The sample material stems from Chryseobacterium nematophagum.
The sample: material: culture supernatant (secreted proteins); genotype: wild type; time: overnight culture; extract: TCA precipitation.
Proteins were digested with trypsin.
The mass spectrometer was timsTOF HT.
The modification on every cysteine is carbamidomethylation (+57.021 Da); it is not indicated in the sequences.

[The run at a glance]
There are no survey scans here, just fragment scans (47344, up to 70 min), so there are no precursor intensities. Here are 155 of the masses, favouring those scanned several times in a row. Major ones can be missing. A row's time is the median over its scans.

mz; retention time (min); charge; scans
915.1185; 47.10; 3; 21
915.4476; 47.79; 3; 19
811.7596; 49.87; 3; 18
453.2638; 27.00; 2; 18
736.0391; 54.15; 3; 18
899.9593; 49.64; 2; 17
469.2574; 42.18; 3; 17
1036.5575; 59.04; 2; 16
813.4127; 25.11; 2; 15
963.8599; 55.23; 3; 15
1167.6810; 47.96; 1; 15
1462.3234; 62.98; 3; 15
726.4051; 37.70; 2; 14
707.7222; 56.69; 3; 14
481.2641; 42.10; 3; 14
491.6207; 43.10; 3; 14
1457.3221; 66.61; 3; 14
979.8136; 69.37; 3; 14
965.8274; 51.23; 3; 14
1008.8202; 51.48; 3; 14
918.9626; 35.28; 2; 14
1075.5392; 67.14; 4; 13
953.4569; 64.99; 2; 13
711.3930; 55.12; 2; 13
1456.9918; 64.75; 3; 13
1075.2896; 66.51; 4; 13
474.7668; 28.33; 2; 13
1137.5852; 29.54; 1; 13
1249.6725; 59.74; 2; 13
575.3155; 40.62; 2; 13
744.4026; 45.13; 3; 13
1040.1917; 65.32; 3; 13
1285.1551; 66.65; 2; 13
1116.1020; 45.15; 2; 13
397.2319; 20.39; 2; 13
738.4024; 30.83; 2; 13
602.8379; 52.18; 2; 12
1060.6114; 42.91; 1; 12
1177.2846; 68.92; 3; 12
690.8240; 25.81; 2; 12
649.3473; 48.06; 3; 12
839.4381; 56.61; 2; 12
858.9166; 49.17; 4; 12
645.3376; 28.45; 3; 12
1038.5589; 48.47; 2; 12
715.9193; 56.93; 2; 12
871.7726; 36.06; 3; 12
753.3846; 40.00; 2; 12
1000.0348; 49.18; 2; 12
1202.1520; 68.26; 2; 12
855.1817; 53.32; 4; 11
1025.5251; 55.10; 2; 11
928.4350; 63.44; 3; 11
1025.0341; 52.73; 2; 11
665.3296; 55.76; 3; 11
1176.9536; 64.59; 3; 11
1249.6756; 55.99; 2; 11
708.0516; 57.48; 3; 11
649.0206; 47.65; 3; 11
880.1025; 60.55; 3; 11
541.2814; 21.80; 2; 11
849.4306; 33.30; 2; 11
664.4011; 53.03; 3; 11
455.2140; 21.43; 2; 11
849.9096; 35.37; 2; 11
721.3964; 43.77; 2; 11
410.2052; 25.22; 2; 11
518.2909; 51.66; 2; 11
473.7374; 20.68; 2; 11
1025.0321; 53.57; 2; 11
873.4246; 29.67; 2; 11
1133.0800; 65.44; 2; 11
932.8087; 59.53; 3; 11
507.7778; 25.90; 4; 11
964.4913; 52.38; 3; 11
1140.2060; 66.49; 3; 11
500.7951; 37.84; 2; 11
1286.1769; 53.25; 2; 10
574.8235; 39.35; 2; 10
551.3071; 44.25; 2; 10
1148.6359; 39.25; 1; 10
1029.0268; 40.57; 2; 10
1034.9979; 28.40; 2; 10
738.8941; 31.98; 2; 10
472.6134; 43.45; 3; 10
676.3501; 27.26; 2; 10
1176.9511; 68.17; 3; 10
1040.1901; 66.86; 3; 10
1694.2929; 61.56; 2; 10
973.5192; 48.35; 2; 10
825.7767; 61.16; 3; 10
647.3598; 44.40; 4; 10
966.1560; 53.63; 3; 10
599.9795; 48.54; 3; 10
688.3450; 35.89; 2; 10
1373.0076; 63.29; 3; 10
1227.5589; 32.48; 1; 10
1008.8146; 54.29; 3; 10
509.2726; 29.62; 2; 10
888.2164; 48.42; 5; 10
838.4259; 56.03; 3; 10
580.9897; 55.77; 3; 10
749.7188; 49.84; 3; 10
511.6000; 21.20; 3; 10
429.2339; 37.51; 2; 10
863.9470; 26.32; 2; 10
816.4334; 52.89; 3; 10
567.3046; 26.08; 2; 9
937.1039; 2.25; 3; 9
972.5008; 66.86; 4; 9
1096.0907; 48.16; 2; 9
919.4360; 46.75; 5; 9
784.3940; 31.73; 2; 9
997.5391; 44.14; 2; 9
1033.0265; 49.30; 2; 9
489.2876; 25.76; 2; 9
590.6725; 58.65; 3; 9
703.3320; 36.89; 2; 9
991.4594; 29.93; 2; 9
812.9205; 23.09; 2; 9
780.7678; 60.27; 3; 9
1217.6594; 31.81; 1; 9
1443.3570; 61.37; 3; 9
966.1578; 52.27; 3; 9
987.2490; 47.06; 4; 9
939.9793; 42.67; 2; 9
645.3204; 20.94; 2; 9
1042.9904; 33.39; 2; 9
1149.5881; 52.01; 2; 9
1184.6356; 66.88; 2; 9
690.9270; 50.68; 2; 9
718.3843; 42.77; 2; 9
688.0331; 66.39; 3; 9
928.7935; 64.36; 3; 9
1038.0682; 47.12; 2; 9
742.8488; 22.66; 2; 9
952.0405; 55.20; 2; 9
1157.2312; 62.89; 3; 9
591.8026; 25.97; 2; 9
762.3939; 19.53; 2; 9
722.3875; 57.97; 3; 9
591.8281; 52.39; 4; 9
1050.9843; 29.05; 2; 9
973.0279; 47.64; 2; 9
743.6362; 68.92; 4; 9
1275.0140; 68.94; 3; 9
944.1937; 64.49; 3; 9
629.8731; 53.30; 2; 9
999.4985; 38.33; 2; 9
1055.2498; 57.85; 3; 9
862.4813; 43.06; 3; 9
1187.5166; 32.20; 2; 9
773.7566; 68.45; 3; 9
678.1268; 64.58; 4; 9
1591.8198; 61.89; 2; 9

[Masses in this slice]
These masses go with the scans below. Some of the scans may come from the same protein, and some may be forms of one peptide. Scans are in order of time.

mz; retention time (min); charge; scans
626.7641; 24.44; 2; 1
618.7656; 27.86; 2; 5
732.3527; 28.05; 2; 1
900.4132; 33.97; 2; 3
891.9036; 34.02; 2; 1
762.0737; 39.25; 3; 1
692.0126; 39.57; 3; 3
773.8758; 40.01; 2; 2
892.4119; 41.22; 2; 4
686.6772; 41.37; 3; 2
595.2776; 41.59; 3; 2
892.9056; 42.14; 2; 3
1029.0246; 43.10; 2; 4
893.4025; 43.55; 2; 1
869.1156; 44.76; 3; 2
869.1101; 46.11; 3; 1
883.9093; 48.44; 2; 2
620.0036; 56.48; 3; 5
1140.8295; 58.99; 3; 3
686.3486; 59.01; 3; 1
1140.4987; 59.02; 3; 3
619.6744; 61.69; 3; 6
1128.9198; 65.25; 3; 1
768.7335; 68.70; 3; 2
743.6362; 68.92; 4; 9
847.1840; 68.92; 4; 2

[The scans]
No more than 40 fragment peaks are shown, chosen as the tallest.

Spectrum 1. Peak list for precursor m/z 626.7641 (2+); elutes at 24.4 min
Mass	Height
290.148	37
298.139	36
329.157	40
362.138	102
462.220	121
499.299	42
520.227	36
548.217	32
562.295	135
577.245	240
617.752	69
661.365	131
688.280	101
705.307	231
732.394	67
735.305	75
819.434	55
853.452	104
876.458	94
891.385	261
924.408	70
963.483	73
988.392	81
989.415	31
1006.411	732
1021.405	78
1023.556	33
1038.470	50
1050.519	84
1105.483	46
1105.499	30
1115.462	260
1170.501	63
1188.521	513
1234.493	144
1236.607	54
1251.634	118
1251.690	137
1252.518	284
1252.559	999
Assignments: {"y4+": 462.22, "y5+": 577.25, "y6+": 705.31, "y7+": 891.39, "y8+": 1006.41, "y9+": 1105.48, "b3+": 362.14, "b4+": 548.22, "y6-NH3+": 688.28, "b3-CH4SO+": 298.14, "a4+": 520.23, "parent-H2O++": 617.75, "parent+": 1252.52}
Plausible peptides: {"M[Oxidation]VDWQDGEEK": "very strong, 99%"}
From: DUF4377 domain-containing protein (D1632_14285, A0A3M7L7L4)

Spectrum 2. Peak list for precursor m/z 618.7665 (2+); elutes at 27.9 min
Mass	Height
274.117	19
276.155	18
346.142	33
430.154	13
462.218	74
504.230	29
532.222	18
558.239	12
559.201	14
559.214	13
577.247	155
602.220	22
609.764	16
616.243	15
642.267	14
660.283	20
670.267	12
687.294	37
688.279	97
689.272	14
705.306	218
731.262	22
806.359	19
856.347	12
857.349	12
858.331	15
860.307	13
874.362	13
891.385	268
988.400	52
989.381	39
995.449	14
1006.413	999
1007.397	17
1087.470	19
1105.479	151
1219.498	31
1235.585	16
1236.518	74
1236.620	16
Relative to scan 1, the neutral mass is about 16.00 Da lighter. Recurring here: that scan's y4+, y5+, y6+, y7+, y8+ and y9+. Moved by the same mass: that scan's b3+ to 346.14, b4+ to 532.22.
Assignments: {"y2+": 276.16, "y4+": 462.22, "y5+": 577.25, "y6+": 705.31, "y7+": 891.39, "y8+": 1006.41, "y9+": 1105.48, "b3+": 346.14, "b4+": 532.22, "b5+": 660.28, "y6-H2O+": 687.29, "y6-NH3+": 688.28, "y7-NH3+": 874.36, "y8-H2O+": 988.40, "y8-NH3+": 989.38, "y9-H2O+": 1087.47, "b5-H2O+": 642.27, "a4+": 504.23, "parent-H2O++": 609.76, "parent+": 1236.52, "internal QDGE": 430.15}
Plausible peptides: {"MVDWQDGEEK": "very strong, 99%"}
From: DUF4377 domain-containing protein (D1632_14285, A0A3M7L7L4)

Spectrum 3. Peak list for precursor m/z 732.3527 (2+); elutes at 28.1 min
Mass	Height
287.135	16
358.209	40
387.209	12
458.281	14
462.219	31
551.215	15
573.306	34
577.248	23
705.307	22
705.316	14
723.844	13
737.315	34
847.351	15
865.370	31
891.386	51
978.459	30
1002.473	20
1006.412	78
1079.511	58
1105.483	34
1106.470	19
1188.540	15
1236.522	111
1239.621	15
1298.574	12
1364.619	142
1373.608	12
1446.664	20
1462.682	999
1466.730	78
Compared with scan 2, the neutral mass is about 227.17 Da heavier. The peaks in common include that scan's y4+, y5+, y6+, y7+, y8+ and y9+. Shifted by that mass: that scan's b3+ to 573.31 (b5+ here).
Assignments: {"y4+": 462.22, "y5+": 577.25, "y6+": 705.31, "y7+": 891.39, "y8+": 1006.41, "y9+": 1105.48, "y10+": 1236.52, "y11+": 1364.62, "b4+": 458.28, "b5+": 573.31, "b8+": 1002.47, "b10+": 1188.54}
Plausible peptides: {"VKMVDWQDGEEK": "very strong, 99%"}
From: DUF4377 domain-containing protein (D1632_14285, A0A3M7L7L4)
Probable second peptide in the scan: ATNVTLQSVDECK (2+), giving b3+ 287.14, y4+ 551.22, y6+ 737.32, y7+ 865.37, y8+ 978.46, y9+ 1079.51

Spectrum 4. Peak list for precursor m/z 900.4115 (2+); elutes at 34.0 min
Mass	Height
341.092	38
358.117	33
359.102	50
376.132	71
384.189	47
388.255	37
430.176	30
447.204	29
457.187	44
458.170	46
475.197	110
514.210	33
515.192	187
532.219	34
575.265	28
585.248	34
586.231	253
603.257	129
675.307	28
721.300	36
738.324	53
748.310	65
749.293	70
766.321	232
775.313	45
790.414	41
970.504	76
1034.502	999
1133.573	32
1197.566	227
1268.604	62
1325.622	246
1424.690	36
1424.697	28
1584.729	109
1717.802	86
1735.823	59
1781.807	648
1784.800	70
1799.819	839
Assignments: {"y3+": 388.26, "y6+": 790.41, "y8+": 1034.50, "y9+": 1197.57, "y10+": 1268.60, "y11+": 1325.62, "y12+": 1424.69, "y13+": 1584.73, "b3+": 376.13, "b4+": 475.20, "b5+": 532.22, "b6+": 603.26, "b7+": 766.32, "y8-CH4SO+": 970.50, "y9-CH4SO+": 1133.57, "b3-H2O+": 358.12, "b3-NH3+": 359.10, "b4-H2O+": 457.19, "b4-NH3+": 458.17, "b5-H2O+": 514.21, "b5-NH3+": 515.19, "b6-H2O+": 585.25, "b6-NH3+": 586.23, "b7-H2O+": 748.31, "b7-NH3+": 749.29, "a4+": 447.20, "a6+": 575.27, "a7+": 738.32, "parent+": 1799.82, "internal PM[Oxidation]ECLQ": 775.31}
Plausible peptides: {"QSCVGAYPM[Oxidation]ECLQIK": "very strong, 99%"}
From: DUF4377 domain-containing protein (D1632_14285, A0A3M7L7L4)

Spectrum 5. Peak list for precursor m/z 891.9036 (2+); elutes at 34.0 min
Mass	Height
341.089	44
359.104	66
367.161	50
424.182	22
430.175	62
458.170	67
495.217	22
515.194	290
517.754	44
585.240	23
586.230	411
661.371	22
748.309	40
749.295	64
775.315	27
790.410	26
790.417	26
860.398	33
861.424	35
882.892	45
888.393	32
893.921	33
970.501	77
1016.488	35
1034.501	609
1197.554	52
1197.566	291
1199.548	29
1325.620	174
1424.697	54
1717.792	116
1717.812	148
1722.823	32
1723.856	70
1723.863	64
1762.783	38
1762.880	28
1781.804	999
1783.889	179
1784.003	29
Relative to scan 4, this peptide measures about 17.02 Da lighter. Recurring here: that scan's y6+, y8+, y9+, y11+ and y12+. Shifted by that mass: that scan's b4+ to 458.17, b5+ to 515.19, b6+ to 586.23, b7+ to 749.30.
Assignments: {"y5+": 661.37, "y6+": 790.41, "y8+": 1034.50, "y8++": 517.75, "y9+": 1197.57, "y11+": 1325.62, "y12+": 1424.70, "b3+": 359.10, "b4+": 458.17, "b5+": 515.19, "b6+": 586.23, "b7+": 749.30, "y8-CH4SO+": 970.50, "y8-H2O+": 1016.49, "b3-H2O+": 341.09, "a4+": 430.18, "parent-H2O++": 882.89, "internal PM[Oxidation]ECLQ": 775.32}
Plausible peptides: {"[Gln->pyro-Glu]-QSCVGAYPM[Oxidation]ECLQIK": "very strong, 99%"}
From: DUF4377 domain-containing protein (D1632_14285, A0A3M7L7L4)

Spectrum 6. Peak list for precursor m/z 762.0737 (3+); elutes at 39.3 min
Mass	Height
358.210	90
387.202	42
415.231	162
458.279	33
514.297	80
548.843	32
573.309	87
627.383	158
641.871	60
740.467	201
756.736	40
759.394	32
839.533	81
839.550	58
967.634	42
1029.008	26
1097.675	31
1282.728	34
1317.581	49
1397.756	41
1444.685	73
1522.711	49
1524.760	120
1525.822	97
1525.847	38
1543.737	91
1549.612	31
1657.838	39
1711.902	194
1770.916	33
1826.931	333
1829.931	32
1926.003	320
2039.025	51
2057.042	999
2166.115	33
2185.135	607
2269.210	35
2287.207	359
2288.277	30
Relative to scan 3, this peptide measures about 820.51 Da heavier. Shared peaks include that scan's b4+ and b5+. Shifted by that mass: scan 3's y4+ to 1282.73 (y12+ here), y5+ to 1397.76 (y13+ here), y6+ to 1525.82 (y14+ here), y7+ to 1711.90 (y15+ here), y8+ to 1826.93 (y16+ here).
Assignments: {"y3+": 358.21, "y4+": 415.23, "y5+": 514.30, "y6+": 627.38, "y7+": 740.47, "y8+": 839.53, "y9+": 967.63, "y10++": 548.84, "y12+": 1282.73, "y12++": 641.87, "y13+": 1397.76, "y14+": 1525.82, "y15+": 1711.90, "y16+": 1826.93, "y17+": 1926.00, "y18+": 2057.04, "y19+": 2185.14, "b4+": 458.28, "b5+": 573.31, "b6+": 759.39, "b11+": 1317.58, "b14+": 1657.84, "b15+": 1770.92, "y18-H2O+": 2039.03}
Plausible peptides: {"VKMVDWQDGEEKVIIVGPNK": "very strong, 99%"}
From: DUF4377 domain-containing protein (D1632_14285, A0A3M7L7L4)

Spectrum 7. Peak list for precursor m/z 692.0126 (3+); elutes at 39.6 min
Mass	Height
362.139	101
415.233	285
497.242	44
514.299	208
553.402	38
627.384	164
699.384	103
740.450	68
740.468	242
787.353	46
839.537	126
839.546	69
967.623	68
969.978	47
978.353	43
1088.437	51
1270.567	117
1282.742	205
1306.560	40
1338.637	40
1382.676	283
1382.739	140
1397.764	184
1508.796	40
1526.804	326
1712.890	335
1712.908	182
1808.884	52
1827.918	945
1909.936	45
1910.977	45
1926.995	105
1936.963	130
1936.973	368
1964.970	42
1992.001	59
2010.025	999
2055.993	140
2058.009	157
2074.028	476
Compared with scan 1, the neutral mass is about 821.50 Da heavier. Recurring here: that scan's b3+. Moved by the same mass: that scan's y6+ to 1526.80 (y14+ here), y7+ to 1712.89 (y15+ here), y8+ to 1827.92 (y16+ here), y9+ to 1927.00 (y17+ here).
Assignments: {"y4+": 415.23, "y5+": 514.30, "y6+": 627.38, "y7+": 740.47, "y8+": 839.54, "y12+": 1282.74, "y13+": 1397.76, "y13++": 699.38, "y14+": 1526.80, "y15+": 1712.89, "y16+": 1827.92, "y17+": 1927.00, "b3+": 362.14, "b8+": 978.35, "y14-H2O+": 1508.80, "b11-CH4SO+": 1270.57, "parent+": 2074.03}
Plausible peptides: {"M[Oxidation]VDWQ[Deamidated]DGEEKVIIVGPNK": "strong, 95%"}
From: DUF4377 domain-containing protein (D1632_14285, A0A3M7L7L4)

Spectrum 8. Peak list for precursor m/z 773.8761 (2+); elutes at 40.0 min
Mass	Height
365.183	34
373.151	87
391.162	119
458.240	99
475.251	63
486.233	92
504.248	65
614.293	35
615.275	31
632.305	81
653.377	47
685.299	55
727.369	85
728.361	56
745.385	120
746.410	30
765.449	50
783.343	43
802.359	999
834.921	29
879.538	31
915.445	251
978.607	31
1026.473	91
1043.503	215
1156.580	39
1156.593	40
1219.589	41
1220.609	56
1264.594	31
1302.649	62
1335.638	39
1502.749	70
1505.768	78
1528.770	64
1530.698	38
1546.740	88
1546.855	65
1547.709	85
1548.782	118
Assignments: {"y4+": 475.25, "y7+": 802.36, "y8+": 915.45, "y9+": 1043.50, "y10+": 1156.58, "b3+": 391.16, "b4+": 504.25, "b5+": 632.31, "b6+": 745.39, "y9-NH3+": 1026.47, "b3-H2O+": 373.15, "b4-H2O+": 486.23, "b5-H2O+": 614.29, "b5-NH3+": 615.28, "b6-NH3+": 728.36, "parent+": 1546.74}
Plausible peptides: {"EFNIQIPDDQAEK": "strong, 90%"}
From: Acyl carrier protein (acpP, A0A3M7TKA1)

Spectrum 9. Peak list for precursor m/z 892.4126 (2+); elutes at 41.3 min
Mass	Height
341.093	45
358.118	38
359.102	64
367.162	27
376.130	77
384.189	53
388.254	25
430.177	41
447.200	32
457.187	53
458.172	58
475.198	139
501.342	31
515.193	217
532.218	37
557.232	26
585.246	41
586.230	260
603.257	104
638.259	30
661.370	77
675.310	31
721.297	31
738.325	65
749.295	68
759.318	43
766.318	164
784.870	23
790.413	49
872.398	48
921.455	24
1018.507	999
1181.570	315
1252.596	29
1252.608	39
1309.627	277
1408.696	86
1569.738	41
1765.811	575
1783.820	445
Compared with scan 4, this peptide measures about 16.00 Da lighter. Recurring here: scan 4's b3+, b4+, b5+, b6+, b7+, y3+ and y6+. Moved by the same mass: scan 4's y8+ to 1018.51, y9+ to 1181.57, y10+ to 1252.61, y11+ to 1309.63, y12+ to 1408.70.
Assignments: {"y3+": 388.25, "y4+": 501.34, "y5+": 661.37, "y6+": 790.41, "y7+": 921.46, "y8+": 1018.51, "y9+": 1181.57, "y10+": 1252.61, "y11+": 1309.63, "y12+": 1408.70, "y13++": 784.87, "b3+": 376.13, "b4+": 475.20, "b5+": 532.22, "b6+": 603.26, "b7+": 766.32, "b3-H2O+": 358.12, "b3-NH3+": 359.10, "b4-H2O+": 457.19, "b4-NH3+": 458.17, "b5-NH3+": 515.19, "b6-H2O+": 585.25, "b6-NH3+": 586.23, "b7-NH3+": 749.30, "a4+": 447.20, "a7+": 738.33, "parent+": 1783.82, "internal PMECLQ": 759.32}
Plausible peptides: {"QSCVGAYPMECLQIK": "very strong, 99%"}
From: DUF4377 domain-containing protein (D1632_14285, A0A3M7L7L4)

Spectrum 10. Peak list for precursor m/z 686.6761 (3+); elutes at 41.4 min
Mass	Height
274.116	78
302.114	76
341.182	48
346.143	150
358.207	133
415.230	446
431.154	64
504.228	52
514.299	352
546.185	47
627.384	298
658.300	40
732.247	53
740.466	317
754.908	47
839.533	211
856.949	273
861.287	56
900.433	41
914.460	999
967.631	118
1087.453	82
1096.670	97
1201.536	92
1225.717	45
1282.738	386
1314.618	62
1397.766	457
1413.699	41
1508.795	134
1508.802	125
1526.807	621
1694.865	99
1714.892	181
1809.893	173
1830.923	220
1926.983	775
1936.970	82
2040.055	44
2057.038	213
Compared with scan 7, the neutral mass is about 16.01 Da lighter. Recurring here: that scan's y5+, y6+, y7+, y8+, y12+, y13+, y14+ and y17+.
Assignments: {"y3+": 358.21, "y4+": 415.23, "y5+": 514.30, "y6+": 627.38, "y7+": 740.47, "y8+": 839.53, "y9+": 967.63, "y10+": 1096.67, "y11+": 1225.72, "y12+": 1282.74, "y13+": 1397.77, "y14+": 1526.81, "y15++": 856.95, "y16++": 914.46, "y17+": 1926.98, "b3+": 346.14, "y3-NH3+": 341.18, "y14-H2O+": 1508.80, "y14-H2O++": 754.91, "y15-H2O+": 1694.87, "y16-H2O+": 1809.89, "internal DW-CO": 274.12, "internal DW": 302.11, "internal DWQ[Deamidated]": 431.15, "internal DWQ[Deamidated]D": 546.19}
Plausible peptides: {"MVDWQ[Deamidated]DGEEKVIIVGPNK": "very strong, 98%"}
From: DUF4377 domain-containing protein (D1632_14285, A0A3M7L7L4)

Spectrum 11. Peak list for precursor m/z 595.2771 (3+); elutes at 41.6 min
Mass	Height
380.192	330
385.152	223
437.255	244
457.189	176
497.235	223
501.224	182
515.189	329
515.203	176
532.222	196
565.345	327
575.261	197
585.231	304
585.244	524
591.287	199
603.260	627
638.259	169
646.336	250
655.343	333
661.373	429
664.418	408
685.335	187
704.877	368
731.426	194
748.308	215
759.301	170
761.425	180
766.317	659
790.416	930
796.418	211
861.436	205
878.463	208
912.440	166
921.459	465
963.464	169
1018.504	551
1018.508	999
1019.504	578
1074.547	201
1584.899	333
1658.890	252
Same neutral mass as scan 9, in a different charge state and at about the same time. Recurring here: scan 9's b5+, b6+, b7+, y5+, y6+, y7+ and y8+.
Assignments: {"y5+": 661.37, "y6+": 790.42, "y7+": 921.46, "y8+": 1018.51, "y9++": 591.29, "b5+": 532.22, "b6+": 603.26, "b7+": 766.32, "b4-H2O+": 457.19, "b5-NH3+": 515.19, "b6-H2O+": 585.24, "b7-H2O+": 748.31, "a6+": 575.26, "y8+ iso1": 1019.50}
Plausible peptides: {"QSCVGAYPMECLQIK": "strong, 90%"}
From: DUF4377 domain-containing protein (D1632_14285, A0A3M7L7L4)

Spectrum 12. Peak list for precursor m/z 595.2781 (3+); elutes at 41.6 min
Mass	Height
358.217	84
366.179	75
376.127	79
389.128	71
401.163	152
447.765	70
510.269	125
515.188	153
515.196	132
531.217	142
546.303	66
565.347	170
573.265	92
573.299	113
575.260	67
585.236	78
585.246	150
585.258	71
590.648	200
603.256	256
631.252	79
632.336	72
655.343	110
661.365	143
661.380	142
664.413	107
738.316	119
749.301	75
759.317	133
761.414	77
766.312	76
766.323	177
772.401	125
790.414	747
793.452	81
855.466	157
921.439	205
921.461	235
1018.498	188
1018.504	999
Same neutral mass as scan 9, at another charge and at about the same time. The peaks in common include scan 9's b3+, b6+, b7+, y5+, y6+, y7+ and y8+.
Assignments: {"y5+": 661.37, "y6+": 790.41, "y7+": 921.46, "y8+": 1018.50, "b3+": 376.13, "b6+": 603.26, "b7+": 766.32, "y6-H2O+": 772.40, "b5-NH3+": 515.19, "b6-H2O+": 585.25, "b7-NH3+": 749.30, "a6+": 575.26, "internal PMECLQ": 759.32}
Plausible peptides: {"QSCVGAYPMECLQIK": "strong, 90%"}
From: DUF4377 domain-containing protein (D1632_14285, A0A3M7L7L4)

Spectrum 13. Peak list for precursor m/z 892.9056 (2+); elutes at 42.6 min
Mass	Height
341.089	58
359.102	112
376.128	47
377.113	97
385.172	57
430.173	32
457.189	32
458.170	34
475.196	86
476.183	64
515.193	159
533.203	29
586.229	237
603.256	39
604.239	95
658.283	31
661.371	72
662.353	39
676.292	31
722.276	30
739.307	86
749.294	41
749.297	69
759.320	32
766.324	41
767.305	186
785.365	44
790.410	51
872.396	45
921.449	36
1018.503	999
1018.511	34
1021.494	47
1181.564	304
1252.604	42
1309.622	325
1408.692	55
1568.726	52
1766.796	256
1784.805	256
Relative to scan 12, this peptide measures about 0.98 Da heavier. Shared peaks include that scan's y5+, y6+, y7+ and y8+. Shifted by that mass: scan 12's b3+ to 377.11, b6+ to 604.24, b7+ to 767.31.
Assignments: {"y5+": 661.37, "y6+": 790.41, "y7+": 921.45, "y8+": 1018.50, "y9+": 1181.56, "y10+": 1252.60, "y11+": 1309.62, "y12+": 1408.69, "y13+": 1568.73, "b3+": 377.11, "b4+": 476.18, "b5+": 533.20, "b6+": 604.24, "b7+": 767.31, "b3-H2O+": 359.10, "b4-H2O+": 458.17, "b5-H2O+": 515.19, "b6-H2O+": 586.23, "b7-H2O+": 749.29, "a7+": 739.31, "parent+": 1784.81, "internal PMECLQ": 759.32}
Plausible peptides: {"Q[Deamidated]SCVGAYPMECLQIK": "strong, 95%"}
From: DUF4377 domain-containing protein (D1632_14285, A0A3M7L7L4)

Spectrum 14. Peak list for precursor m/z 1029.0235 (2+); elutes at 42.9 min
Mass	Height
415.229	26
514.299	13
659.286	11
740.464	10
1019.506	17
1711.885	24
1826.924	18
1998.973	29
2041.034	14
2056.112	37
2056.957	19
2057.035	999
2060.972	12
Relative to scan 10, the neutral mass is about 0.97 Da lighter. Recurring here: scan 10's y4+, y5+ and y7+.
Assignments: {"y4+": 415.23, "y5+": 514.30, "y7+": 740.46, "y15+": 1711.89, "y16+": 1826.92, "b11++": 659.29, "parent+": 2057.04}
Plausible peptides: {"MVDWQDGEEKVIIVGPNK": "strong, 90%"}
From: DUF4377 domain-containing protein (D1632_14285, A0A3M7L7L4)

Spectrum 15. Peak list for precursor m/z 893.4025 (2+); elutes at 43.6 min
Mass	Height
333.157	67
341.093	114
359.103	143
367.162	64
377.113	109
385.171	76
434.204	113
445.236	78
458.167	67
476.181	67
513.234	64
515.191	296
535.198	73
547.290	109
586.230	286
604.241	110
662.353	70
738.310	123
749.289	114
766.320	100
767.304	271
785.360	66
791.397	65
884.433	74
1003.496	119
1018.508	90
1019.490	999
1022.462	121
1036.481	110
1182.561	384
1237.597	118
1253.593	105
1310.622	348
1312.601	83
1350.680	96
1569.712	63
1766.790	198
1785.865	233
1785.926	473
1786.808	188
Against scan 13, this peptide measures about 0.99 Da heavier. The peaks in common include scan 13's b3+, b4+, b6+ and b7+. Shifted by that mass: scan 13's y5+ to 662.35, y6+ to 791.40, y8+ to 1019.49, y9+ to 1182.56, y10+ to 1253.59.
Assignments: {"y5+": 662.35, "y6+": 791.40, "y8+": 1019.49, "y9+": 1182.56, "y10+": 1253.59, "y11+": 1310.62, "y13+": 1569.71, "y13++": 785.36, "b3+": 377.11, "b4+": 476.18, "b6+": 604.24, "b7+": 767.30, "b3-H2O+": 359.10, "b4-H2O+": 458.17, "b5-H2O+": 515.19, "b6-H2O+": 586.23, "b7-H2O+": 749.29}
Plausible peptides: {"Q[Deamidated]SCVGAYPMECLQ[Deamidated]IK": "very strong, 99%"}
From: DUF4377 domain-containing protein (D1632_14285, A0A3M7L7L4)

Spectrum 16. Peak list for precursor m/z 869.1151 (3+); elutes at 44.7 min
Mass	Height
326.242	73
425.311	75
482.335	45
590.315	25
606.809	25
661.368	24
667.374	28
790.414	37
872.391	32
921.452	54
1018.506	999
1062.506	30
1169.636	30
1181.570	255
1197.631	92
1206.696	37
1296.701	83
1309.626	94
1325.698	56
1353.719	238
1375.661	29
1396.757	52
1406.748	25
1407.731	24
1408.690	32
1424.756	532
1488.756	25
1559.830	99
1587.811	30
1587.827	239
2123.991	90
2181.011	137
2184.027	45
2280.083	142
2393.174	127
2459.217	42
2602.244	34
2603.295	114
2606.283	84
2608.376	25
Relative to scan 13, the neutral mass is about 820.53 Da heavier. Recurring here: scan 13's y5+, y6+, y7+, y8+, y9+, y11+ and y12+. Moved by the same mass: scan 13's b3+ to 1197.63 (b11+ here), b4+ to 1296.70 (b12+ here), b5+ to 1353.72 (b13+ here), b6+ to 1424.76 (b14+ here), b7+ to 1587.83 (b15+ here).
Assignments: {"y5+": 661.37, "y6+": 790.41, "y7+": 921.45, "y8+": 1018.51, "y9+": 1181.57, "y11+": 1309.63, "y12+": 1408.69, "y18+": 2123.99, "y18++": 1062.51, "y19+": 2181.01, "y20+": 2280.08, "y21+": 2393.17, "b3+": 326.24, "b4+": 425.31, "b5+": 482.34, "b11+": 1197.63, "b12+": 1296.70, "b13+": 1353.72, "b14+": 1424.76, "b15+": 1587.83, "b22+": 2459.22, "b11-H2O++": 590.32, "b14-H2O+": 1406.75, "b14-NH3+": 1407.73, "a11+": 1169.64, "a14+": 1396.76, "a15+": 1559.83}
Plausible peptides: {"VIIVGPNKQ[Deamidated]SCVGAYPMECLQIK": "weak, 55%", "VIIVGPN[Deamidated]KQSCVGAYPMECLQIK": "weak, 45%"}
The fragments leave the site open.
From: DUF4377 domain-containing protein (D1632_14285, A0A3M7L7L4)

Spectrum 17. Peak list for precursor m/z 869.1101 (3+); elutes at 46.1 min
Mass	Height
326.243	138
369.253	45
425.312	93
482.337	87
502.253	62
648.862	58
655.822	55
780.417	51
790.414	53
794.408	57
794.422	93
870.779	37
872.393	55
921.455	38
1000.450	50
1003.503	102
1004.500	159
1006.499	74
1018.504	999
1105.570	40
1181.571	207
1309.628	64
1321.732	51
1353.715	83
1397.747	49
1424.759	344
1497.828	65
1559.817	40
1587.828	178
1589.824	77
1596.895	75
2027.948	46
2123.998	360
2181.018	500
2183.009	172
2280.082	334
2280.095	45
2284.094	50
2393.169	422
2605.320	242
Assignments: {"y6+": 790.41, "y7+": 921.46, "y8+": 1018.50, "y9+": 1181.57, "y11+": 1309.63, "y18+": 2124.00, "y19+": 2181.02, "y20+": 2280.08, "y21+": 2393.17, "b3+": 326.24, "b4+": 425.31, "b5+": 482.34, "b13+": 1353.72, "b14+": 1424.76, "b15+": 1587.83, "b15++": 794.41, "a15+": 1559.82, "parent+": 2605.32}
Plausible peptides: {"VIIVGPNKQ[Deamidated]SCVGAYPMECLQIK": "weak, 45%", "VIIVGPN[Deamidated]KQSCVGAYPMECLQIK": "weak, 45%"}
The fragments leave the site open.
From: DUF4377 domain-containing protein (D1632_14285, A0A3M7L7L4)

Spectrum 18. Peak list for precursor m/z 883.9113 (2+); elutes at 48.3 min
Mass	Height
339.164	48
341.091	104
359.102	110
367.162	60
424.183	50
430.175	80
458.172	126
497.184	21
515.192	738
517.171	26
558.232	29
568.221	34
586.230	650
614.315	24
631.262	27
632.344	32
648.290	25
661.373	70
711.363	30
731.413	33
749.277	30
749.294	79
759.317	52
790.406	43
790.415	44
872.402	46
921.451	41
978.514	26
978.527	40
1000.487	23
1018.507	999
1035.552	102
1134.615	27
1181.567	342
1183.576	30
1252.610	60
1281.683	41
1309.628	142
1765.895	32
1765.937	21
Compared with scan 5, the neutral mass is about 15.98 Da lighter. The peaks in common include scan 5's b3+, b4+, b5+, b6+, b7+, y5+ and y6+. Moved by the same mass: that scan's y8+ to 1018.51, y9+ to 1181.57, y11+ to 1309.63.
Assignments: {"y5+": 661.37, "y6+": 790.42, "y7+": 921.45, "y8+": 1018.51, "y9+": 1181.57, "y10+": 1252.61, "y11+": 1309.63, "b3+": 359.10, "b4+": 458.17, "b5+": 515.19, "b6+": 586.23, "b7+": 749.29, "y8-H2O+": 1000.49, "b3-H2O+": 341.09, "b5-H2O+": 497.18, "b6-H2O+": 568.22, "a4+": 430.18, "a6+": 558.23, "internal PMECL": 631.26, "internal PMECLQ": 759.32}
Plausible peptides: {"[Gln->pyro-Glu]-QSCVGAYPMECLQIK": "strong, 90%"}
From: DUF4377 domain-containing protein (D1632_14285, A0A3M7L7L4)

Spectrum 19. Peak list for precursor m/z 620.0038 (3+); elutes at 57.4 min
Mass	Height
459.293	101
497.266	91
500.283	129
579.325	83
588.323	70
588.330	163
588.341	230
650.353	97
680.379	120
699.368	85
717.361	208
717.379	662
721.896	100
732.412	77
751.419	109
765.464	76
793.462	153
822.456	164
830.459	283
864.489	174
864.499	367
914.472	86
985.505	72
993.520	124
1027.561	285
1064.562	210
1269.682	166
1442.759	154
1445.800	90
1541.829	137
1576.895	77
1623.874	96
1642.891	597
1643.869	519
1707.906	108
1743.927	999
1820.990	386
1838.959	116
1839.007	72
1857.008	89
Assignments: {"y4+": 459.29, "y5+": 588.33, "y6+": 717.38, "y7+": 830.46, "y8+": 993.52, "y8++": 497.27, "y9+": 1064.56, "y13+": 1442.76, "y13++": 721.90, "y14+": 1541.83, "y15+": 1642.89, "y16+": 1743.93, "b7+": 680.38, "b8+": 793.46, "b9+": 864.49, "b10+": 1027.56, "b12+": 1269.68, "y6-H2O+": 699.37, "a8+": 765.46, "parent+": 1857.01}
Plausible peptides: {"ITTVGHAIAYIEEVVNK picked at isotope +1": "weak, 60%"}
From: Acyl carrier protein (acpP, A0A3M7TKA1), if the peptide is right

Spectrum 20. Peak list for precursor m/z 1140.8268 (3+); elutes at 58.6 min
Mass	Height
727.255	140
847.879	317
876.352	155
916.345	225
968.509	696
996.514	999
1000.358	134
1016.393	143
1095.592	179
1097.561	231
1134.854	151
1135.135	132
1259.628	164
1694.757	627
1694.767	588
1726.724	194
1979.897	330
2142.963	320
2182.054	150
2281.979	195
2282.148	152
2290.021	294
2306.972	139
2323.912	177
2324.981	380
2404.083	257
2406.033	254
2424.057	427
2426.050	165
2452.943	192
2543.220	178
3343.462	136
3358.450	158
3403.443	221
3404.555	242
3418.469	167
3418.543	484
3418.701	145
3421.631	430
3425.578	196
Assignments: {"y8+": 968.51, "y9+": 1097.56, "y14+": 1694.76, "y14++": 847.88, "y17+": 1979.90, "y18+": 2142.96, "y19+": 2290.02, "y20+": 2404.08, "b7+": 916.35, "b14+": 1726.72, "b19+": 2323.91, "b20+": 2452.94, "b8-NH3+": 1000.36, "parent-NH3+++": 1135.14}
Plausible peptides: {"ENQEDNWTNFYDGIN[Deamidated]GFDYEPGYEYVIK": "strong, 85%"}
From: DUF4377 domain-containing protein (D1632_14285, A0A3M7L7L4)

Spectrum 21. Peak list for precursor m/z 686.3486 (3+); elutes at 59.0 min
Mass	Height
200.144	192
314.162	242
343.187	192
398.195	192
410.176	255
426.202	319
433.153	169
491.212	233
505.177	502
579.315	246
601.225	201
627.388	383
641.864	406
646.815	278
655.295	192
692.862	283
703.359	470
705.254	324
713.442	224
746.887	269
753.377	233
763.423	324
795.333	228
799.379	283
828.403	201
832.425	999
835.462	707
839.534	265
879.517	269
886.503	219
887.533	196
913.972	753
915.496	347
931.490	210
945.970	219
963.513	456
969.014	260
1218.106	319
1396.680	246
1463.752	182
Against scan 10, the neutral mass is about 0.98 Da lighter. Recurring here: that scan's y6+ and y8+. Shifted by that mass, divided by the ion's charge: that scan's y16++ to 913.97.
Assignments: {"y6+": 627.39, "y8+": 839.53, "y12++": 641.86, "y14++": 763.42, "y16++": 913.97, "y17++": 963.51}
Plausible peptides: {"MVDWQDGEEKVIIVGPNK": "strong, 90%"}
From: DUF4377 domain-containing protein (D1632_14285, A0A3M7L7L4)

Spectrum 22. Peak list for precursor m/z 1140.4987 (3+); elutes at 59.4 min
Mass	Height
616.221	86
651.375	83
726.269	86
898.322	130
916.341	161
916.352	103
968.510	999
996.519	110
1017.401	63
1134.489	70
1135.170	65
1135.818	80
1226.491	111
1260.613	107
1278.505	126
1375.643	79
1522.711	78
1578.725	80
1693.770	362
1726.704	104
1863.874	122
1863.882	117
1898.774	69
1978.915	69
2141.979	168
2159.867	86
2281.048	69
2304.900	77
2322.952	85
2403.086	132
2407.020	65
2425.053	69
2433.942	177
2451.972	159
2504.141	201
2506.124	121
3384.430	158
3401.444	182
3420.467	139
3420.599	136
Compared with scan 20, the neutral mass is about 0.98 Da lighter. Shared peaks include that scan's b7+, b14+ and y8+. Shifted by that mass: scan 20's b20+ to 2451.97, y14+ to 1693.77, y17+ to 1978.92, y18+ to 2141.98, y20+ to 2403.09.
Assignments: {"y5+": 651.38, "y8+": 968.51, "y10+": 1260.61, "y11+": 1375.64, "y12+": 1522.71, "y14+": 1693.77, "y16+": 1863.88, "y17+": 1978.92, "y18+": 2141.98, "y20+": 2403.09, "y21+": 2504.14, "b5+": 616.22, "b7+": 916.34, "b8+": 1017.40, "b10+": 1278.51, "b14+": 1726.70, "b18+": 2159.87, "b20+": 2451.97, "b19-H2O+": 2304.90, "b20-H2O+": 2433.94, "parent-H2O+++": 1134.49}
Plausible peptides: {"ENQEDNWTNFYDGINGFDYEPGYEYVIK": "strong, 90%"}
From: DUF4377 domain-containing protein (D1632_14285, A0A3M7L7L4)

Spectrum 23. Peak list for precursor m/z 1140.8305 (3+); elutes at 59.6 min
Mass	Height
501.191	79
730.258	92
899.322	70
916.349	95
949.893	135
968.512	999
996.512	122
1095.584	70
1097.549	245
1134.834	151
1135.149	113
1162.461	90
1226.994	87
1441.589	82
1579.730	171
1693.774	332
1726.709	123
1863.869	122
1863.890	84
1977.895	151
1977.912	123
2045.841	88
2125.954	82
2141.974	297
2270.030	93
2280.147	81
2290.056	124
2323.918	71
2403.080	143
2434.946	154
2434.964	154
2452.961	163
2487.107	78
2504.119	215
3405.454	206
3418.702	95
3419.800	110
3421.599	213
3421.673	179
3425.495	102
Assignments: {"y8+": 968.51, "y9+": 1097.55, "y13+": 1579.73, "y14+": 1693.77, "y16+": 1863.89, "y18+": 2141.97, "y20+": 2403.08, "y21+": 2504.12, "b4+": 501.19, "b6+": 730.26, "b7+": 916.35, "b11+": 1441.59, "b14+": 1726.71, "y21-NH3+": 2487.11, "b7-NH3+": 899.32, "b20-NH3+": 2434.95, "parent-NH3+++": 1134.83}
Plausible peptides: {"ENQEDNWTNFYDGINGFDYEPGYEYVIK picked at isotope +1": "moderate, 75%", "ENQEDNWTN[Deamidated]FYDGINGFDYEPGYEYVIK": "very weak, 10%"}
Either deamidation, or the instrument picked a heavier isotope.
From: DUF4377 domain-containing protein (D1632_14285, A0A3M7L7L4)

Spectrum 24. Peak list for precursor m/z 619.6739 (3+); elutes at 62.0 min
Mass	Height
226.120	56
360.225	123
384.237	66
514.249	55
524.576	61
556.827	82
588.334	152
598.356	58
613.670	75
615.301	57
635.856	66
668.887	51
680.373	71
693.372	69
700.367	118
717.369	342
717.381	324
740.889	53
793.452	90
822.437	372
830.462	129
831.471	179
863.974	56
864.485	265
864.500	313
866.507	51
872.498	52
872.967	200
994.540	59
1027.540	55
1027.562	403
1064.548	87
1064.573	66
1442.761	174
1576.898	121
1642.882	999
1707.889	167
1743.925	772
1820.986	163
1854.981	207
Assignments: {"y3+": 360.23, "y5+": 588.33, "y6+": 717.38, "y7+": 830.46, "y9+": 1064.57, "y12++": 693.37, "y13+": 1442.76, "y15+": 1642.88, "y16+": 1743.93, "b7+": 680.37, "b8+": 793.45, "b9+": 864.50, "b10+": 1027.56, "parent-H2O+++": 613.67}
Plausible peptides: {"ITTVGHAIAYIEEVVNK": "very strong, 99%"}
From: Acyl carrier protein (acpP, A0A3M7TKA1)

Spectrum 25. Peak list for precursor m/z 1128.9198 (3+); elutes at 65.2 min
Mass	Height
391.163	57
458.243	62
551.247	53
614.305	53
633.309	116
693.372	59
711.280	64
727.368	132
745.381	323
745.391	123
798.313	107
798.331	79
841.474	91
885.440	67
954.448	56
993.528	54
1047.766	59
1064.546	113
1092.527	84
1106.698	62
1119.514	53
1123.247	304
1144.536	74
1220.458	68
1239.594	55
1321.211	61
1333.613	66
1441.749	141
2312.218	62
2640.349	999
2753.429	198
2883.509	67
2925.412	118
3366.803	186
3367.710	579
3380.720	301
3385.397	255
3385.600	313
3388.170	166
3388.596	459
Relative to scan 8, this peptide measures about 1838.00 Da heavier. The peaks in common include scan 8's b3+ and b6+. Moved by the same mass: scan 8's y7+ to 2640.35 (y24+ here), y8+ to 2753.43 (y25+ here).
Assignments: {"y8+": 993.53, "y9+": 1064.55, "y12++": 693.37, "y24+": 2640.35, "y25+": 2753.43, "b3+": 391.16, "b6+": 745.39, "b5-H2O+": 614.31, "b6-H2O+": 727.37, "parent-NH3+++": 1123.25}
Plausible peptides: {"EFNIQIPDDQAEKITTVGHAIAYIEEVVNK": "weak, 60%"}
From: Acyl carrier protein (acpP, A0A3M7TKA1), if the peptide is right

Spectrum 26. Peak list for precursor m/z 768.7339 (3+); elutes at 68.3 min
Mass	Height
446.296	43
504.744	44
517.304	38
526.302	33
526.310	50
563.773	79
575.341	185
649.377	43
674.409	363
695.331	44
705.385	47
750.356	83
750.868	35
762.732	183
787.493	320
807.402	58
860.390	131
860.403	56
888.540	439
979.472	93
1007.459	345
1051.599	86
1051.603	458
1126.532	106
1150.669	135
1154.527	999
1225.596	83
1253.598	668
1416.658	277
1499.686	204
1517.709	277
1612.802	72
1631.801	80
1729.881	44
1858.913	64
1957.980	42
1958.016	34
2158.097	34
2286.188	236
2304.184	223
Assignments: {"y4+": 446.30, "y5+": 575.34, "y6+": 674.41, "y7+": 787.49, "y8+": 888.54, "y9+": 1051.60, "y9++": 526.30, "y10+": 1150.67, "y11++": 649.38, "b8+": 860.39, "b9+": 1007.46, "b10+": 1154.53, "b11+": 1253.60, "b12+": 1416.66, "b13+": 1517.71, "b16+": 1858.91, "b17+": 1957.98, "b19+": 2158.10, "y9-H2O++": 517.30, "b13-H2O+": 1499.69, "b13-H2O++": 750.36, "a10+": 1126.53, "a11+": 1225.60, "parent-H2O+++": 762.73, "parent+": 2304.18}
Plausible peptides: {"PYRPSDSGFFVYTLVEVISK": "very strong, 99%"}
From: DUF4377 domain-containing protein (D1632_14285, A0A3M7L7L4)

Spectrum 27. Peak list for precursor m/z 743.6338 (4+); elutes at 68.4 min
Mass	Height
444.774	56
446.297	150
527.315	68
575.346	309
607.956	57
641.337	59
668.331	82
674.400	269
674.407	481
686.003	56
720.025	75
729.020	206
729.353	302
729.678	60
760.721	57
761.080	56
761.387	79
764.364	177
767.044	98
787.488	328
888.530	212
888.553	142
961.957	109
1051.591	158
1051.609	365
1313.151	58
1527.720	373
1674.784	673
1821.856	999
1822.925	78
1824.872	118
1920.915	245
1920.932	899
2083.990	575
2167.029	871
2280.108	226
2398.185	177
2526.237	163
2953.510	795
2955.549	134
Against scan 26, this peptide measures about 667.33 Da heavier. Shared peaks include that scan's y4+, y5+, y6+, y7+, y8+ and y9+. Shifted by that mass: scan 26's b8+ to 1527.72 (b14+ here), b9+ to 1674.78 (b15+ here), b10+ to 1821.86 (b16+ here), b11+ to 1920.93 (b17+ here), b12+ to 2083.99 (b18+ here).
Assignments: {"y4+": 446.30, "y5+": 575.35, "y6+": 674.41, "y7+": 787.49, "y8+": 888.53, "y8++": 444.77, "y9+": 1051.61, "b6+": 668.33, "b14+": 1527.72, "b14++": 764.36, "b15+": 1674.78, "b16+": 1821.86, "b16+++": 607.96, "b17+": 1920.93, "b18+": 2083.99, "b19+++": 729.02, "b22+": 2526.24, "b23++": 1313.15, "b19-H2O+": 2167.03, "b20-H2O+": 2280.11, "b19+++ iso1": 729.35}
Plausible peptides: {"VRPEADPYRPSDSGFFVYTLVEVISK": "strong, 90%"}
From: DUF4377 domain-containing protein (D1632_14285, A0A3M7L7L4)

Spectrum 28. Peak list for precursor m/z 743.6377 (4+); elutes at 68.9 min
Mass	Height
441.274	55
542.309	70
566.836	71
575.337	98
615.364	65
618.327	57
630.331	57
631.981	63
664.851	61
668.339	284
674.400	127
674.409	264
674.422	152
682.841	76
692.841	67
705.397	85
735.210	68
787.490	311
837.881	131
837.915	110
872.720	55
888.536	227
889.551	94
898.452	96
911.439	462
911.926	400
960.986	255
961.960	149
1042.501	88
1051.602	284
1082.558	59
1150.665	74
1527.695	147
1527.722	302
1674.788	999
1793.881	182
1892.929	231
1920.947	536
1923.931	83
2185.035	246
The same precursor as scan 27 and at about the same time. Shared peaks include scan 27's b14+, b15+, b17+, y5+, y6+, y7+, y8+ and y9+.
Assignments: {"y5+": 575.34, "y6+": 674.41, "y7+": 787.49, "y8+": 888.54, "y9+": 1051.60, "y10+": 1150.67, "b6+": 668.34, "b14+": 1527.72, "b15+": 1674.79, "b15++": 837.88, "b16++": 911.44, "b17+": 1920.95, "b18++": 1042.50, "b19+": 2185.04, "y10-H2O++": 566.84, "a17+": 1892.93, "internal LVEV": 441.27}
Plausible peptides: {"VRPEADPYRPSDSGFFVYTLVEVISK": "strong, 90%"}
From: DUF4377 domain-containing protein (D1632_14285, A0A3M7L7L4)

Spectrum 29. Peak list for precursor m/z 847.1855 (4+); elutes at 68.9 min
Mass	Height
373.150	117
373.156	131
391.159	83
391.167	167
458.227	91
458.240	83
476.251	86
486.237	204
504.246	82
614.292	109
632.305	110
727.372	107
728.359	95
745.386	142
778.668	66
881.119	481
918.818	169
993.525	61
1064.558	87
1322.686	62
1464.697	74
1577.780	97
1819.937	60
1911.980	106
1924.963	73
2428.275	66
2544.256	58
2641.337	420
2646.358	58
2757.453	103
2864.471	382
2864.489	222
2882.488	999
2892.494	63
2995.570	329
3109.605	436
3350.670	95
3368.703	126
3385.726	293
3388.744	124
Assignments: {"y8+": 993.53, "y9+": 1064.56, "y23+": 2544.26, "y24+": 2641.34, "y24+++": 881.12, "y25+++": 918.82, "y26+": 2882.49, "y27+": 2995.57, "y28+": 3109.61, "b3+": 391.16, "b4+": 504.25, "b5+": 632.31, "b6+": 745.39, "y26-H2O+": 2864.47, "b3-H2O+": 373.15, "b4-H2O+": 486.24, "b5-H2O+": 614.29, "b6-H2O+": 727.37, "b6-NH3+": 728.36, "a4+": 476.25, "parent+": 3385.73, "internal Q[Deamidated]AEK": 458.23}
Plausible peptides: {"EFNIQIPDDQ[Deamidated]AEKITTVGHAIAYIEEVVNK": "weak, 40%", "EFNIQIPDDQAEKITTVGHAIAYIEEVVNK picked at isotope +1": "very weak, 35%"}
Either deamidation, or the instrument picked a heavier isotope.
From: Acyl carrier protein (acpP, A0A3M7TKA1), if the peptide is right

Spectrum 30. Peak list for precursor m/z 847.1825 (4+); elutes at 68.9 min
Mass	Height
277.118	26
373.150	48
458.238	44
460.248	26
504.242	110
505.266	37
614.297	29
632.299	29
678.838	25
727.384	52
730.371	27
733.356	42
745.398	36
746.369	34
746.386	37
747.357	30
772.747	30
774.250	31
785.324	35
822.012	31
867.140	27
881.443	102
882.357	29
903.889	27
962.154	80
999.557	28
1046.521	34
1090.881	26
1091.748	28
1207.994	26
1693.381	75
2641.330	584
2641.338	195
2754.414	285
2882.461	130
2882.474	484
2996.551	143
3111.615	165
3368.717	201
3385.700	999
Assignments: {"y24+": 2641.34, "y25+": 2754.41, "y26+": 2882.47, "b2+": 277.12, "b4+": 504.24, "b5+": 632.30, "b6+": 745.40, "b3-H2O+": 373.15, "b5-H2O+": 614.30, "b6-H2O+": 727.38, "parent+": 3385.70}
Plausible peptides: {"EFNIQIPDDQ[Deamidated]AEKITTVGHAIAYIEEVVNK": "very weak, 25%", "EFNIQIPDDQAEKITTVGHAIAYIEEVVN[Deamidated]K": "very weak, 20%"}
The fragments leave the site open.
From: Acyl carrier protein (acpP, A0A3M7TKA1), if the peptide is right

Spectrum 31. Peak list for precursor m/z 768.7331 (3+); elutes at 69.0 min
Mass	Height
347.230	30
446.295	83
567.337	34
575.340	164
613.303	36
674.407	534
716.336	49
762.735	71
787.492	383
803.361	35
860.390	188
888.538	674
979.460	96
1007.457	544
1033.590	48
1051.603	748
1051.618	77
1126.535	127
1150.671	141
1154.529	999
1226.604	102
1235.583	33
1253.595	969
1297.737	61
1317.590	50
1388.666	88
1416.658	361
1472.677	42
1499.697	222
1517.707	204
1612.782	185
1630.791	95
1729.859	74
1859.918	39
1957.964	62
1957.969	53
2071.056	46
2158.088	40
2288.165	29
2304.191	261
Same precursor as scan 26. Shared peaks include that scan's b19+, y4+, y5+, y6+, y7+, y8+, y9+ and y10+.
Assignments: {"y3+": 347.23, "y4+": 446.30, "y5+": 575.34, "y6+": 674.41, "y7+": 787.49, "y8+": 888.54, "y9+": 1051.60, "y10+": 1150.67, "y11+": 1297.74, "b6+": 716.34, "b7+": 803.36, "b8+": 860.39, "b9+": 1007.46, "b10+": 1154.53, "b11+": 1253.60, "b12+": 1416.66, "b13+": 1517.71, "b14+": 1630.79, "b15+": 1729.86, "b17+": 1957.97, "b18+": 2071.06, "b19+": 2158.09, "y9-H2O+": 1033.59, "b11-H2O+": 1235.58, "b13-H2O+": 1499.70, "b14-H2O+": 1612.78, "a9+": 979.46, "a10+": 1126.54, "a12+": 1388.67, "parent-H2O+++": 762.74, "parent+": 2304.19}
Plausible peptides: {"PYRPSDSGFFVYTLVEVISK": "very strong, 99%"}
From: DUF4377 domain-containing protein (D1632_14285, A0A3M7L7L4)

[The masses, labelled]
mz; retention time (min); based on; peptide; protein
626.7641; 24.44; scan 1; M[Oxidation]VDWQDGEEK; DUF4377 domain-containing protein (A0A3M7L7L4)
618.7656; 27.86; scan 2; MVDWQDGEEK; DUF4377 domain-containing protein (A0A3M7L7L4)
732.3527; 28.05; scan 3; VKMVDWQDGEEK; DUF4377 domain-containing protein (A0A3M7L7L4)
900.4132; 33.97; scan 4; QSCVGAYPM[Oxidation]ECLQIK; DUF4377 domain-containing protein (A0A3M7L7L4)
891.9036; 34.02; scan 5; [Gln->pyro-Glu]-QSCVGAYPM[Oxidation]ECLQIK; DUF4377 domain-containing protein (A0A3M7L7L4)
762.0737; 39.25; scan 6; VKMVDWQDGEEKVIIVGPNK; DUF4377 domain-containing protein (A0A3M7L7L4)
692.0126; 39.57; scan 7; M[Oxidation]VDWQ[Deamidated]DGEEKVIIVGPNK; DUF4377 domain-containing protein (A0A3M7L7L4)
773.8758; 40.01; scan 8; EFNIQIPDDQAEK; acpP
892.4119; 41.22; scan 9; QSCVGAYPMECLQIK; DUF4377 domain-containing protein (A0A3M7L7L4)
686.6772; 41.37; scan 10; MVDWQ[Deamidated]DGEEKVIIVGPNK; DUF4377 domain-containing protein (A0A3M7L7L4)
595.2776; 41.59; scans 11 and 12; QSCVGAYPMECLQIK; DUF4377 domain-containing protein (A0A3M7L7L4)
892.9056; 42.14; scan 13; Q[Deamidated]SCVGAYPMECLQIK; DUF4377 domain-containing protein (A0A3M7L7L4)
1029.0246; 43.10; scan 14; MVDWQDGEEKVIIVGPNK; DUF4377 domain-containing protein (A0A3M7L7L4)
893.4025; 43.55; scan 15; Q[Deamidated]SCVGAYPMECLQ[Deamidated]IK; DUF4377 domain-containing protein (A0A3M7L7L4)
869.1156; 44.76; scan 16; VIIVGPNKQ[Deamidated]SCVGAYPMECLQIK (site uncertain); DUF4377 domain-containing protein (A0A3M7L7L4)
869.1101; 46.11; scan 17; VIIVGPNKQ[Deamidated]SCVGAYPMECLQIK (site uncertain); DUF4377 domain-containing protein (A0A3M7L7L4)
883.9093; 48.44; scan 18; [Gln->pyro-Glu]-QSCVGAYPMECLQIK; DUF4377 domain-containing protein (A0A3M7L7L4)
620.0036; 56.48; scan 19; ITTVGHAIAYIEEVVNK picked at isotope +1 (uncertain); acpP, if the peptide is right
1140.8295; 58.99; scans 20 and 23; ENQEDNWTNFYDGIN[Deamidated]GFDYEPGYEYVIK; DUF4377 domain-containing protein (A0A3M7L7L4)
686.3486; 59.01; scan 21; MVDWQDGEEKVIIVGPNK; DUF4377 domain-containing protein (A0A3M7L7L4)
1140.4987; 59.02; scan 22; ENQEDNWTNFYDGINGFDYEPGYEYVIK; DUF4377 domain-containing protein (A0A3M7L7L4)
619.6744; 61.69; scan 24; ITTVGHAIAYIEEVVNK; acpP
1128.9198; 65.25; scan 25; EFNIQIPDDQAEKITTVGHAIAYIEEVVNK (uncertain); acpP, if the peptide is right
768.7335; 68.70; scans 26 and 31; PYRPSDSGFFVYTLVEVISK; DUF4377 domain-containing protein (A0A3M7L7L4)
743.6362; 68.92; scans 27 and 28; VRPEADPYRPSDSGFFVYTLVEVISK; DUF4377 domain-containing protein (A0A3M7L7L4)
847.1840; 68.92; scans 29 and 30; EFNIQIPDDQ[Deamidated]AEKITTVGHAIAYIEEVVNK (only a guess); acpP, if the peptide is right

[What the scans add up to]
- Scans 1, 2, 3, 4, 5, 6, 7, 9, 10, 11, 12, 13, 14, 15, 16, 17, 18, 20, 21, 22, 23, 26, 27, 28 and 31: 9 peptides of DUF4377 domain-containing protein (D1632_14285, A0A3M7L7L4). These scans cover residues 45-133 of its 136 residues.
- Scans 8 and 24: 2 peptides of Acyl carrier protein (acpP, A0A3M7TKA1). These scans cover residues 50-79 of its 79 residues. Scans 19, 25, 29 and 30 may belong here too.